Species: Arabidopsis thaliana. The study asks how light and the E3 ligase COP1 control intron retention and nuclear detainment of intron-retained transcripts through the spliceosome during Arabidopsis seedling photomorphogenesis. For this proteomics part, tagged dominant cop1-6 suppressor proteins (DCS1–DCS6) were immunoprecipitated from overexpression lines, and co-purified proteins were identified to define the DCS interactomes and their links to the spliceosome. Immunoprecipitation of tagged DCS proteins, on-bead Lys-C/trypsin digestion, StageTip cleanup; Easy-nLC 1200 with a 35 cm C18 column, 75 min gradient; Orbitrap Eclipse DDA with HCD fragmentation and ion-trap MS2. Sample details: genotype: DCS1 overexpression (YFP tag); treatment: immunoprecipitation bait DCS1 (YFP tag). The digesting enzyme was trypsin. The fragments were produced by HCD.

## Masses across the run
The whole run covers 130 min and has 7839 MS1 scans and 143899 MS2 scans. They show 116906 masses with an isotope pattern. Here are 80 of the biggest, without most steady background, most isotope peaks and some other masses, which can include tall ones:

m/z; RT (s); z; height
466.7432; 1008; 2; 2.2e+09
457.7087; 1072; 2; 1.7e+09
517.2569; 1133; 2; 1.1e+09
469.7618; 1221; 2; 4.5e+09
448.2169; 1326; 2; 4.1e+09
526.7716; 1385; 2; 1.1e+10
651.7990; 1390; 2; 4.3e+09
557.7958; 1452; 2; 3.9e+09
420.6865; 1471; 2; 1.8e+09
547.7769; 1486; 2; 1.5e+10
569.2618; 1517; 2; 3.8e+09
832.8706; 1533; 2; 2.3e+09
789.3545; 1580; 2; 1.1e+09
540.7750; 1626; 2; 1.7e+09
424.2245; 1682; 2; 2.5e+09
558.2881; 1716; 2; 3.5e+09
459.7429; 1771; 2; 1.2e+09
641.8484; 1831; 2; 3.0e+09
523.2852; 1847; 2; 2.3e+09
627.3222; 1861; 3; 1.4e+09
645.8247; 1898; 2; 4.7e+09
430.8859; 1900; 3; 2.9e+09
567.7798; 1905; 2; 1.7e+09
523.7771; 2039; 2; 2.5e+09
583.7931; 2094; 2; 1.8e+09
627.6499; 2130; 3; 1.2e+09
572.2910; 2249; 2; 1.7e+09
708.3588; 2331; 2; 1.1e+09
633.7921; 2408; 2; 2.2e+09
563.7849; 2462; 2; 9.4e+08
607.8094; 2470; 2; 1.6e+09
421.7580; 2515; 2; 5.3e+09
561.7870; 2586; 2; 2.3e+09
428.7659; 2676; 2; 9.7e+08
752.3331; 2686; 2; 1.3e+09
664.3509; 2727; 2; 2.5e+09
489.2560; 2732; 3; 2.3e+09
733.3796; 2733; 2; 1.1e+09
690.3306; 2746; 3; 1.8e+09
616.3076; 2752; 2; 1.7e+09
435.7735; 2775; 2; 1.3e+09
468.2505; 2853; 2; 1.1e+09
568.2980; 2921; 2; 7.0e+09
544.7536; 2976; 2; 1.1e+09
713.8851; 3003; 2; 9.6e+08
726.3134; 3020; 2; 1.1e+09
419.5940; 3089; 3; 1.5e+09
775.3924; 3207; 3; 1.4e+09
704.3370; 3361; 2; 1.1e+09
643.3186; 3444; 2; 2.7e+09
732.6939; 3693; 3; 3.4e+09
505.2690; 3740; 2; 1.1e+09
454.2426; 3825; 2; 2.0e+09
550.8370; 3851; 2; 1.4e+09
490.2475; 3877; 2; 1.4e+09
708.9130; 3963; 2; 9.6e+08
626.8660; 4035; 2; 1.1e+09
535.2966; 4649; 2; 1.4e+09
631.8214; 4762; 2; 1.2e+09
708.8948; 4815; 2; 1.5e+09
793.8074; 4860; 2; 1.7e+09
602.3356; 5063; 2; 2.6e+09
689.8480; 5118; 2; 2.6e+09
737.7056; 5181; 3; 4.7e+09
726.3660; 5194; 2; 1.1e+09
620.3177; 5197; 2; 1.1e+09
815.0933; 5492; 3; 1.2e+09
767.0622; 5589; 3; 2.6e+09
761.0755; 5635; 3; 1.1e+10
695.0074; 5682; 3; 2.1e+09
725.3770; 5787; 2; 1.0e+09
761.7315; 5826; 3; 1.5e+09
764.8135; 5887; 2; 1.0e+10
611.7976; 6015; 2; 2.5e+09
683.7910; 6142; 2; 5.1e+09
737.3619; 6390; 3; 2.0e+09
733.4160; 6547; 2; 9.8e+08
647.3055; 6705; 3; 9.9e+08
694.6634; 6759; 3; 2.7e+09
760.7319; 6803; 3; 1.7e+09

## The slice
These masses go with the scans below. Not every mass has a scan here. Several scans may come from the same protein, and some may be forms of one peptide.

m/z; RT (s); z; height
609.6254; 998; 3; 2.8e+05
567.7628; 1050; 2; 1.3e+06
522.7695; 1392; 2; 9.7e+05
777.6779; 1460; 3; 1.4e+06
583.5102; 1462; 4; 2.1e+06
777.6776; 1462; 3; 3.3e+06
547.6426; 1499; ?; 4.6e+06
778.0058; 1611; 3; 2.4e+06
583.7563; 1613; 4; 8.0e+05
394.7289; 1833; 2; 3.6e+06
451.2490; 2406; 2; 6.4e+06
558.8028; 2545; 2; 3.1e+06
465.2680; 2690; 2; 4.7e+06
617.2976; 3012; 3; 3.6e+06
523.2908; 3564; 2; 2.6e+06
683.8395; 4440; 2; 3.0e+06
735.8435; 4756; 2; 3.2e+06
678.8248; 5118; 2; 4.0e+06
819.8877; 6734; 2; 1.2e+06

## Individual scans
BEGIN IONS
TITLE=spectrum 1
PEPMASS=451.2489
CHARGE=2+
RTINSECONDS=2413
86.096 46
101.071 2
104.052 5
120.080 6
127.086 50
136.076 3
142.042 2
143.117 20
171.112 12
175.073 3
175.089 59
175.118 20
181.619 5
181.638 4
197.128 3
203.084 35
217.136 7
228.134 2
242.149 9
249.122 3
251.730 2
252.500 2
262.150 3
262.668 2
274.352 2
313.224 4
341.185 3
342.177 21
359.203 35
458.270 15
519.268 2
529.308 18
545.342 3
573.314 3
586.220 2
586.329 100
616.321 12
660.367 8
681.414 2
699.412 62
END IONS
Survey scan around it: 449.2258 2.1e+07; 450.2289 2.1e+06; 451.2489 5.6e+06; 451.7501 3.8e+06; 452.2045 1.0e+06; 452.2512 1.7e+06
Annotated peaks: 175.118 (y1 +R), 262.150 (y2 +S), 359.203 (y3 +P), 458.270 (y4 +V), 529.308 (y5 +A), 586.329 (y6 +G), 699.412 (y7 +L), 203.084 (b2 +AM), 342.177 (y3-17), 175.089 (a2), 143.117 (internal LG-28), 171.112 (internal LG), 197.128 (internal VP), 228.134 (internal GAV), 242.149 (internal LGA), 86.096 (immonium L/I), 104.052 (immonium M)
Top hit: AMLGAVPSR (prob. 0.99)

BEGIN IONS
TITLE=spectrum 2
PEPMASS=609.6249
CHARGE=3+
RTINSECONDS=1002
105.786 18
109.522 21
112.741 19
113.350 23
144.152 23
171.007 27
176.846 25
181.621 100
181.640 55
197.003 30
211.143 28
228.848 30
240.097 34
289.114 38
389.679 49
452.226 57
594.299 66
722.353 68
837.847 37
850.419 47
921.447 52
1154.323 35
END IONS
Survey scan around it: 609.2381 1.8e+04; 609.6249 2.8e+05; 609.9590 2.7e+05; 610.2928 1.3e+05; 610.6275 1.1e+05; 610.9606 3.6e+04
Annotated peaks: 452.226 (y4), 594.299 (y6 +AA), 722.353 (y7 +Q), 850.419 (y8 +Q), 921.447 (y9 +A), 389.679 (b6^2+)
Top hit: HQQQQQQAQQAAGGYR (prob. 0.90)

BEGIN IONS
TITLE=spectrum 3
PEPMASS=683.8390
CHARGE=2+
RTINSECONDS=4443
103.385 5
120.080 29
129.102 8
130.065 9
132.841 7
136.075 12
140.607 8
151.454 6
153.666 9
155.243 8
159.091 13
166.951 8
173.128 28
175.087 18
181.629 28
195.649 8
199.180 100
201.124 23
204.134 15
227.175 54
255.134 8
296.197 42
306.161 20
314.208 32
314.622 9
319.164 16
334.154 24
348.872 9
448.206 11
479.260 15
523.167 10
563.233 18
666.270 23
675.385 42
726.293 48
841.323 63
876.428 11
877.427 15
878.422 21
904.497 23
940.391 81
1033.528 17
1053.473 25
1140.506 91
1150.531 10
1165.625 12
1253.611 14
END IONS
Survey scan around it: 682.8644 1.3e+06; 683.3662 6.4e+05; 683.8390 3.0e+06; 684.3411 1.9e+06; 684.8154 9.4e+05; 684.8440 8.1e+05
Annotated peaks: 204.134 (y2 +GK), 319.164 (y3 +D), 448.206 (y4 +E), 563.233 (y5 +D), 726.293 (y6 +Y), 841.323 (y7 +D), 940.391 (y8 +V), 1053.473 (y9 +I), 1140.506 (y10 +S), 1253.611 (y11 +L), 227.175 (b2 +IL), 314.208 (b3 +S), 129.102 (y1-18), 296.197 (b3-18), 199.180 (a2), 173.128 (internal LS-28), 201.124 (internal LS), 523.167 (internal DYDE), 136.075 (immonium Y)
Top hit: ILSIVDYDEDGK (prob. 0.99)

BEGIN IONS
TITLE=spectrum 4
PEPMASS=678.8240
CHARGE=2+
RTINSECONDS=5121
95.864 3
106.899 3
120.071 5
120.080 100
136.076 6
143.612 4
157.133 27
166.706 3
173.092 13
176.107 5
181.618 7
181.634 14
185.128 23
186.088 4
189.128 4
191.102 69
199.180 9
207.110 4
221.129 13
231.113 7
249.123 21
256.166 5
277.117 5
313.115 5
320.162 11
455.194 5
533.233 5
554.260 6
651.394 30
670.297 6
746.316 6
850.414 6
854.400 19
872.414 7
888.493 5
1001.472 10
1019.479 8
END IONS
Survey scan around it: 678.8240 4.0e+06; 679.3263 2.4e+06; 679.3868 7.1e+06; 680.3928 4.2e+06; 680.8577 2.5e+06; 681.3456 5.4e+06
Annotated peaks: 191.102 (y2 +TA), 185.128 (b2 +AL), 256.166 (b3 +A), 872.414 (b9), 1019.479 (b10 +F), 173.092 (y2-18), 320.162 (y3-18), 554.260 (y5-18), 854.400 (b9-18), 1001.472 (b10-18), 157.133 (a2), 186.088 (internal GQ), 221.129 (internal FT-28), 231.113 (internal FT-18), 249.123 (internal FT), 120.080 (immonium F)
Top hit: ALAGQTNESFFTA (prob. 0.90)

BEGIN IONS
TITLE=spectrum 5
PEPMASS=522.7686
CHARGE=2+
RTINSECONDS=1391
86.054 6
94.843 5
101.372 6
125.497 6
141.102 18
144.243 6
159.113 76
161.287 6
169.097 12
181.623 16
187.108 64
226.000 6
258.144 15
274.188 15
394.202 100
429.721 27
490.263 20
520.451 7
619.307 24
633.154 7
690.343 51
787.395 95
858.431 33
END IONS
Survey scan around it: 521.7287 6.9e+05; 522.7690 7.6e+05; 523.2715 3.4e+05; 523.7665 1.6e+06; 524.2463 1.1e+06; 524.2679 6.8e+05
Annotated peaks: 274.188 (y2 +VR), 490.263 (y4 +SE), 619.307 (y5 +E), 690.343 (y6 +A), 787.395 (y7 +P), 394.202 (y7^2+), 858.431 (y8 +A), 429.721 (y8^2+), 187.108 (b2 +SV), 258.144 (b3 +A), 169.097 (b2-18), 159.113 (a2)
Top hit: SVAPAESEVR (prob. 0.99)

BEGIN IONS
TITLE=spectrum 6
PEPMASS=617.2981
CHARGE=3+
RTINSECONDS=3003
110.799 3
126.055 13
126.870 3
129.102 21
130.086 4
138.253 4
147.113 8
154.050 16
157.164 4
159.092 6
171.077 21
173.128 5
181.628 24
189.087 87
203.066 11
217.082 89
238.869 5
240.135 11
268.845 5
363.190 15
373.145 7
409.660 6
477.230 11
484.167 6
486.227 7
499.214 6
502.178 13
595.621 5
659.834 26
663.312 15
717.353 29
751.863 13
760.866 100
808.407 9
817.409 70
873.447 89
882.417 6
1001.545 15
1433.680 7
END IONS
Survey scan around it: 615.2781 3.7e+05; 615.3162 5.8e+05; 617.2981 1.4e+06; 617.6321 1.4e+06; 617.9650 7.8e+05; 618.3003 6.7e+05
Annotated peaks: 147.113 (y1 +K), 363.190 (y3 +SE), 477.230 (y4 +N), 663.312 (y5 +W), 873.447 (y7 +PI), 1001.545 (y8 +K), 659.834 (y11^2+ +STE), 1433.680 (y12 +D), 717.353 (y12^2+), 760.866 (y13^2+ +S), 817.409 (y14^2+ +I), 217.082 (b2 +SE), 129.102 (y1-18), 130.086 (y1-17), 751.863 (y13-18^2+), 808.407 (y14-18^2+), 189.087 (a2), 203.066 (internal SD), 159.092 (immonium W)
Top hit: SEISDSTEKPIWNSEK (prob. 0.99)

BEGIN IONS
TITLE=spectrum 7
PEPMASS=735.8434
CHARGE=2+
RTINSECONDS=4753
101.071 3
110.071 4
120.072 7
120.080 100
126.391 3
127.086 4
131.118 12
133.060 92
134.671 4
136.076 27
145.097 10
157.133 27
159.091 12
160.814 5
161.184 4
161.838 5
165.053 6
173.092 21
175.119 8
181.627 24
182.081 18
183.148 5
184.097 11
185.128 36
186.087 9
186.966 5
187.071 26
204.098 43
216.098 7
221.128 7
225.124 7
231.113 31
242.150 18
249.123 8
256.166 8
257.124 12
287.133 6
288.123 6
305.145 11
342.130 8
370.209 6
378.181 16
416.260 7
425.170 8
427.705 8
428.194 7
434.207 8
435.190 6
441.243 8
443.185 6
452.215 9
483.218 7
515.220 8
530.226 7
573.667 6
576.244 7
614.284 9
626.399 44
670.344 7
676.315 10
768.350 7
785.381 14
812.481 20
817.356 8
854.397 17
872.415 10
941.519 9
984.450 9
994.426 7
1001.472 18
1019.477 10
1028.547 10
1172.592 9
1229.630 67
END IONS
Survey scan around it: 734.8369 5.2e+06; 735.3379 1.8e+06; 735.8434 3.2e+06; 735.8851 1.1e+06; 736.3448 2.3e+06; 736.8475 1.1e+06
Against scan 4, this peptide measures about 114.04 Da heavier. Shared peaks include scan 4's b2, b3, b9 and b10. Moved by the same mass: that scan's y2 to 305.145 (y3 here).
Annotated peaks: 133.060 (y1 +N), 204.098 (y2 +A), 305.145 (y3 +T), 452.215 (y4 +F), 185.128 (b2 +AL), 256.166 (b3 +A), 441.243 (b5 +GQ), 785.381 (b8 +TNE), 872.415 (b9 +S), 1019.477 (b10 +F), 186.087 (y2-18), 187.071 (y2-17), 287.133 (y3-18), 288.123 (y3-17), 434.207 (y4-18), 435.190 (y4-17), 768.350 (b8-17), 854.397 (b9-18), 1001.472 (b10-18), 157.133 (a2), 145.097 (internal TA-28), 173.092 (internal TA), 216.098 (internal TN), 221.128 (internal FT-28), 231.113 (internal FT-18), 242.150 (internal LAG), 249.123 (internal FT), 257.124 (internal AGQ), 370.209 (internal LAGQ), 101.071 (immonium Q), 120.080 (immonium F)
Top hit: ALAGQTNESFFTAN (prob. 0.99)

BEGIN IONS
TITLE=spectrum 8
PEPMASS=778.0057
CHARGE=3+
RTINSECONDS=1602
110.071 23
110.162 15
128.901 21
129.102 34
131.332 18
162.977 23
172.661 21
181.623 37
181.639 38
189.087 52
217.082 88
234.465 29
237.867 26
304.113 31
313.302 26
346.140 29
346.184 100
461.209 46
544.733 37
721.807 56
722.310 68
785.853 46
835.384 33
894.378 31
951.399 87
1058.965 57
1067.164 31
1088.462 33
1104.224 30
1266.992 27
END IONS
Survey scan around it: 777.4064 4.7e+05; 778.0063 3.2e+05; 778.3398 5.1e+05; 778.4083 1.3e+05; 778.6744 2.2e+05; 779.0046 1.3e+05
Annotated peaks: 346.184 (y4), 461.209 (y5 +N[+0.9840]), 894.378 (y10), 951.399 (y11 +G), 1088.462 (y12 +H), 544.733 (y12^2+), 721.807 (y15^2+ +PEQ), 785.853 (y16^2+ +K), 835.384 (y17^2+ +V), 217.082 (b2 +SE), 304.113 (b3 +S), 189.087 (a2), 110.071 (immonium H), 722.310 (y15^2+ 13C)
Top hit: SESEETVKPEQHGGGFGDN[+0.9840]GGGR (prob. 0.90)

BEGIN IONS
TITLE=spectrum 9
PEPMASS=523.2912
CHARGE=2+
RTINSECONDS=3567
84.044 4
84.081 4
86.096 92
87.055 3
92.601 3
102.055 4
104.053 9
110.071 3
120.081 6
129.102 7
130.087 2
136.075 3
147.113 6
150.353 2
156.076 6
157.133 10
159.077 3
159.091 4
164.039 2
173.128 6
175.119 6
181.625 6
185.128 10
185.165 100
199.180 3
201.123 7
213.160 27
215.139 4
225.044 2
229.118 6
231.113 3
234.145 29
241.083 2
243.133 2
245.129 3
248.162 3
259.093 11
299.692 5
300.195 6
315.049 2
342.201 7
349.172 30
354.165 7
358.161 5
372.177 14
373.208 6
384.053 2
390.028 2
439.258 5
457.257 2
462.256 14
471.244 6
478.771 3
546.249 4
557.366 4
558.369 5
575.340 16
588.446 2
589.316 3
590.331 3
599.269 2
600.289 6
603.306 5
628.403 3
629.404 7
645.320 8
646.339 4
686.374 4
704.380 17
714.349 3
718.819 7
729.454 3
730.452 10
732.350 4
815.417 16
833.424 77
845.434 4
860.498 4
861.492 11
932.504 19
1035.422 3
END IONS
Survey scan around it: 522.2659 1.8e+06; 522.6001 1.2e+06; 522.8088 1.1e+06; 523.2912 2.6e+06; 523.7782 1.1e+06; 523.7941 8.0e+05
Annotated peaks: 147.113 (y1 +K), 234.145 (y2 +S), 349.172 (y3 +D), 462.256 (y4 +I), 575.340 (y5 +L), 704.380 (y6 +E), 833.424 (y7 +E), 213.160 (b2 +LV), 342.201 (b3 +E), 471.244 (b4 +E), 129.102 (y1-18), 130.087 (y1-17), 686.374 (y6-18), 815.417 (y7-18), 185.165 (a2), 201.123 (internal VE-28), 215.139 (internal EL-28), 229.118 (internal VE), 241.083 (internal EE-18), 243.133 (internal EL), 259.093 (internal EE), 354.165 (internal EEL-18), 358.161 (internal VEE), 372.177 (internal EEL), 84.044 (immonium E-18), 84.081 (immonium K-17), 86.096 (immonium L/I), 102.055 (immonium E)
Top hit: LVEELIDSK (prob. 0.99)

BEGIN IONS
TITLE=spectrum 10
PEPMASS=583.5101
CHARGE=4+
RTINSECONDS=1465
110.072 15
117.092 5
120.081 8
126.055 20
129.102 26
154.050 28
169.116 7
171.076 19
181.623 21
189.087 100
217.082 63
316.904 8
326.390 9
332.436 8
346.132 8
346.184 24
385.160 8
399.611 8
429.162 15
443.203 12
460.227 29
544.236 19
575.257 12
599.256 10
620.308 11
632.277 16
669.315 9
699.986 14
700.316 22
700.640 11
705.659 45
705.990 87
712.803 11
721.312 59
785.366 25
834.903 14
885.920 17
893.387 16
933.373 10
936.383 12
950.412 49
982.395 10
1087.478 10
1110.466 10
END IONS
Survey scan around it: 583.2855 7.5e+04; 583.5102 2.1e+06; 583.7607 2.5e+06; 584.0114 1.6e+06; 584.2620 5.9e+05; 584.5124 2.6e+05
Compared with scan 8, the neutral mass is about 0.98 Da lighter. Recurring here: that scan's b2 and y4. Shifted by that mass, divided by the ion's charge: scan 8's y5 to 460.227, y10 to 893.387, y11 to 950.412, y12 to 1087.478, y12^2+ to 544.236.
Annotated peaks: 346.184 (y4), 460.227 (y5 +N), 575.257 (y6 +D), 632.277 (y7 +G), 893.387 (y10 +GGF), 950.412 (y11 +G), 1087.478 (y12 +H), 544.236 (y12^2+), 721.312 (y15^2+ +PEQ), 785.366 (y16^2+ +K), 834.903 (y17^2+ +V), 705.659 (y21^3+), 217.082 (b2 +SE), 700.640 (b21^3+), 443.203 (y5-17), 933.373 (y11-17), 599.256 (y13-18^2+), 712.803 (y15-17^2+), 189.087 (a2), 110.072 (immonium H), 120.081 (immonium F), 705.990 (y21^3+ 13C)
Top hit: SESEETVKPEQHGGGFGDNGGGR (prob. 0.99)

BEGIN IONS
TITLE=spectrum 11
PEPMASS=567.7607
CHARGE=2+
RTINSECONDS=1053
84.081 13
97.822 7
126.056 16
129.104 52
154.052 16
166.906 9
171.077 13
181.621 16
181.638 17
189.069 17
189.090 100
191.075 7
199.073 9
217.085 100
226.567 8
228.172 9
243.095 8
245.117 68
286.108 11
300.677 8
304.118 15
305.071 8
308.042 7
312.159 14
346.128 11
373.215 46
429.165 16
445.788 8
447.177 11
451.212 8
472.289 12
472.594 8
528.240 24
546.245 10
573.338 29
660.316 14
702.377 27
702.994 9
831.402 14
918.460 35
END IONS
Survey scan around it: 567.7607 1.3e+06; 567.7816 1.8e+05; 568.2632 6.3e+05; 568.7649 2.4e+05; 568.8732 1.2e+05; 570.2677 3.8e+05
Annotated peaks: 245.117 (y2 +PE), 373.215 (y3 +K), 472.289 (y4 +V), 573.338 (y5 +T), 702.377 (y6 +E), 918.460 (y8 +SE), 217.085 (b2 +SE), 304.118 (b3 +S), 451.212 (y8-17^2+), 199.073 (b2-18), 286.108 (b3-18), 189.090 (a2), 228.172 (internal VK), 346.128 (internal ESE), 447.177 (internal SEET), 84.081 (immonium K-17)
Top hit: SESEETVKPE (prob. 0.99)

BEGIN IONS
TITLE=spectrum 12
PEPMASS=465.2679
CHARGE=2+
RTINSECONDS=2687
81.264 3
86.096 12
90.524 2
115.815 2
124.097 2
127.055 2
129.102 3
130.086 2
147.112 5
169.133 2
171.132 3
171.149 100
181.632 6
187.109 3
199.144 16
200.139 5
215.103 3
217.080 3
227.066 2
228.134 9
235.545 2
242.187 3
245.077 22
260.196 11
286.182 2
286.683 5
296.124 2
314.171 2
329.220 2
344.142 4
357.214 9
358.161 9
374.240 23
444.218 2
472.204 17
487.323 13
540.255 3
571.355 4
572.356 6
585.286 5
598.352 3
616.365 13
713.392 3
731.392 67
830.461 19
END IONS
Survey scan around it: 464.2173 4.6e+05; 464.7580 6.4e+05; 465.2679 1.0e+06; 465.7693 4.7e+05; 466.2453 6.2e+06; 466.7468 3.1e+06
Annotated peaks: 147.112 (y1 +K), 260.196 (y2 +L), 374.240 (y3 +N), 487.323 (y4 +I), 616.365 (y5 +E), 731.392 (y6 +D), 830.461 (y7 +V), 199.144 (b2 +VV), 314.171 (b3 +D), 129.102 (y1-18), 130.086 (y1-17), 242.187 (y2-18), 357.214 (y3-17), 598.352 (y5-18), 171.149 (a2), 187.109 (internal VD-28), 200.139 (internal IN-28), 215.103 (internal VD), 217.080 (internal DE-28), 227.066 (internal DE-18), 228.134 (internal IN), 245.077 (internal DE), 344.142 (internal VDE), 358.161 (internal DEI), 472.204 (internal DEIN), 86.096 (immonium L/I)
Top hit: VVDEINLK (prob. 0.99)

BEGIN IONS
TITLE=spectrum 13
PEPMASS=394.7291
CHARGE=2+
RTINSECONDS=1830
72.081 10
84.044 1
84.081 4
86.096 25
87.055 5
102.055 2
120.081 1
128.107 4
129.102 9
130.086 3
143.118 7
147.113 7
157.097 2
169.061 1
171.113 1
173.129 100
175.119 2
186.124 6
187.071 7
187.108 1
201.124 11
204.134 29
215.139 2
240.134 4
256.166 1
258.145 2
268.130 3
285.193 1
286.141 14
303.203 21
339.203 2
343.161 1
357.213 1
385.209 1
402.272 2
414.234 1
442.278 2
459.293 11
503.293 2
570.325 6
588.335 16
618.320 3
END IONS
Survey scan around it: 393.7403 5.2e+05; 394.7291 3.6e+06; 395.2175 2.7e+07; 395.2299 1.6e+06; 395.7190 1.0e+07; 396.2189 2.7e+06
Annotated peaks: 147.113 (y1 +K), 204.134 (y2 +G), 303.203 (y3 +V), 402.272 (y4 +V), 459.293 (y5 +G), 588.335 (y6 +E), 201.124 (b2 +SL), 129.102 (y1-18), 130.086 (y1-17), 186.124 (y2-18), 187.108 (y2-17), 285.193 (y3-18), 570.325 (y6-18), 173.129 (a2), 157.097 (internal GV), 169.061 (internal EG-18), 187.071 (internal EG), 256.166 (internal GVV), 268.130 (internal EGV-18), 286.141 (internal EGV), 385.209 (internal EGVV), 72.081 (immonium V), 84.044 (immonium E-18), 84.081 (immonium K-17), 86.096 (immonium L/I), 102.055 (immonium E)
Top hit: SLEGVVGK (prob. 0.99)

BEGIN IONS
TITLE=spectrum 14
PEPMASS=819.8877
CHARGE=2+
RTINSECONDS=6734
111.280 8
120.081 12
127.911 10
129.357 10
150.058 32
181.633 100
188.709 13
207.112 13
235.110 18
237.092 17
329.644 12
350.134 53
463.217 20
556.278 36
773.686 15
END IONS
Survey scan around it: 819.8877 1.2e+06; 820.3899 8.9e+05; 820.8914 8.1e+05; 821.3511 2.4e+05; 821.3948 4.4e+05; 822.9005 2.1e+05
Annotated peaks: 150.058 (y1 +M), 237.092 (y2 +S), 235.110 (b2 +SF), 350.134 (b3 +D), 463.217 (b4 +L), 207.112 (a2), 120.081 (immonium F)
Top hit: SFDLLDPASSNVVGSM (prob. 0.85); alternatively none of these (prob. 0.15)

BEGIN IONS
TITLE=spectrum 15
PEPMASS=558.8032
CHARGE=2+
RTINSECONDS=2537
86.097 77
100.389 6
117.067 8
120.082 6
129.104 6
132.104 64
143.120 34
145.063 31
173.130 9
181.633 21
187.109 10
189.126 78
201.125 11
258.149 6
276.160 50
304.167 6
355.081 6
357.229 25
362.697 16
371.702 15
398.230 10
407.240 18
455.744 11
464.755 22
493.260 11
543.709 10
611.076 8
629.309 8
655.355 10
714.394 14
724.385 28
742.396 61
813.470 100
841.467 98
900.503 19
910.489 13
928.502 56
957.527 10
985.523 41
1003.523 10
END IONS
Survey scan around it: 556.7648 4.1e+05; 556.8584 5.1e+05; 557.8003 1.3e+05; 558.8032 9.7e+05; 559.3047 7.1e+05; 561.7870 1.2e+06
Annotated peaks: 132.104 (y1 +L), 189.126 (y2 +G), 276.160 (y3 +S), 1003.523 (y11), 201.125 (b2 +LS), 357.229 (b3 +R), 655.355 (b7), 742.396 (b8 +S), 371.702 (b8^2+), 841.467 (b9 +V), 928.502 (b10 +S), 464.755 (b10^2+), 985.523 (b11 +G), 493.260 (b11^2+), 258.149 (y3-18), 724.385 (b8-18), 362.697 (b8-18^2+), 910.489 (b10-18), 455.744 (b10-18^2+), 173.130 (a2), 813.470 (a9), 900.503 (a10), 957.527 (a11), 117.067 (internal GS-28), 145.063 (internal GS), 187.109 (internal SV), 86.097 (immonium L/I)
Top hit: LSRPGSGSVSGL (prob. 0.99)

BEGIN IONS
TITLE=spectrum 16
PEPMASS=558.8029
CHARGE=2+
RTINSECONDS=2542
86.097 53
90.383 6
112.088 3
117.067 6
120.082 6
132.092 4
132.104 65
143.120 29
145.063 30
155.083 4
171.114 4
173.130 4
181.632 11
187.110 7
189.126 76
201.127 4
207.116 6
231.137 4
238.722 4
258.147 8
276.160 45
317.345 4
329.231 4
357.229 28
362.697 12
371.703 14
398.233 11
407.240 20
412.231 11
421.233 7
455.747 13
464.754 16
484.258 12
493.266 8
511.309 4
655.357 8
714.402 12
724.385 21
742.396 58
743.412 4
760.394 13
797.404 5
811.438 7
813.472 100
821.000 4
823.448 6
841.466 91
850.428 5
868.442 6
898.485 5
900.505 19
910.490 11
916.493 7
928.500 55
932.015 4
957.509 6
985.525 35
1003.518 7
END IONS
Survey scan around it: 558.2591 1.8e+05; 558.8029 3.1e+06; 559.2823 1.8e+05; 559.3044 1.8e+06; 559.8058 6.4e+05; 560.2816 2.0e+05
The same precursor as scan 15 and at about the same time. The peaks in common include that scan's b10, b10^2+, b11, b11^2+, y1, y2, y3 and y11.
Annotated peaks: 132.104 (y1 +L), 189.126 (y2 +G), 276.160 (y3 +S), 760.394 (y9), 916.493 (y10 +R), 1003.518 (y11 +S), 201.127 (b2 +LS), 357.229 (b3 +R), 511.309 (b5 +PG), 655.357 (b7 +SG), 742.396 (b8 +S), 371.703 (b8^2+), 841.466 (b9 +V), 421.233 (b9^2+), 928.500 (b10 +S), 464.754 (b10^2+), 985.525 (b11 +G), 493.266 (b11^2+), 171.114 (y2-18), 258.147 (y3-18), 898.485 (y10-18), 724.385 (b8-18), 362.697 (b8-18^2+), 823.448 (b9-18), 412.231 (b9-18^2+), 910.490 (b10-18), 455.747 (b10-18^2+), 484.258 (b11-18^2+), 173.130 (a2), 329.231 (a3), 714.402 (a8), 813.472 (a9), 900.505 (a10), 117.067 (internal GS-28), 145.063 (internal GS), 155.083 (internal PG), 187.110 (internal SV), 86.097 (immonium L/I), 112.088 (immonium R-17)
Top hit: LSRPGSGSVSGL (prob. 0.99)

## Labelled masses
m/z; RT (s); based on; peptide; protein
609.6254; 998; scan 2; HQQQQQQAQQAAGGYR; At1g29350/F15D2_27 (Q8W0Z3)
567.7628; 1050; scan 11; SESEETVKPE; GRP3S
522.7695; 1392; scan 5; SVAPAESEVR; At1g29350/F15D2_27 (Q8W0Z3)
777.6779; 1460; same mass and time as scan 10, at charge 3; SESEETVKPEQHGGGFGDNGGGR; GRP3S
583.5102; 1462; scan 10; SESEETVKPEQHGGGFGDNGGGR; GRP3S
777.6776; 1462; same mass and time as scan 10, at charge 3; SESEETVKPEQHGGGFGDNGGGR; GRP3S
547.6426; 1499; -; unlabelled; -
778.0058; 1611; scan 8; SESEETVKPEQHGGGFGDN[+0.9840]GGGR; GRP3S
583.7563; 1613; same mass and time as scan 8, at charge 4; SESEETVKPEQHGGGFGDN[+0.9840]GGGR; GRP3S
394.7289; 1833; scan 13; SLEGVVGK; MS2
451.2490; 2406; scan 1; AMLGAVPSR; MS2 (or a close relative)
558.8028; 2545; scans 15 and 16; LSRPGSGSVSGL; PSD2
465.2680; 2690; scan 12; VVDEINLK; EML
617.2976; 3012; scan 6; SEISDSTEKPIWNSEK; PSD2
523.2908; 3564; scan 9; LVEELIDSK; PSD2 (or a close relative)
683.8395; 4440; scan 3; ILSIVDYDEDGK; PSD2
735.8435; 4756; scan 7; ALAGQTNESFFTAN; MS2
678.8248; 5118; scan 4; ALAGQTNESFFTA; MS2
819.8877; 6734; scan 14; SFDLLDPASSNVVGSM; PSD2

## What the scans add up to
- Scans 1, 4, 7 and 13: 4 peptides of 5-methyltetrahydropteroyltriglutamate--homocysteine methyltransferase 2 (MS2, Q9SRV5). These scans cover residues 73-81, 312-319 and 367-380 of its 765 residues. 1 of the peptides could also come from a close relative.
- Scans 2 and 5: 2 peptides of At1g29350/F15D2_27 (Q8W0Z3). These scans cover residues 250-259 and 760-775 of its 832 residues.
- Scans 3, 6, 9, 14, 15 and 16: 5 peptides of Phosphatidylserine decarboxylase proenzyme 2 (PSD2, A0A7G2F3P2). These scans cover residues 1245-1256, 1299-1314, 1363-1378, 1398-1409 and 1548-1556 of its 2192 residues. 1 of the peptides could also come from a close relative.
- Scans 8, 10 and 11: 2 peptides of Glycine-rich protein 3 short isoform (GRP3S, Q9ZSJ6). These scans cover residues 29-51 of its 116 residues.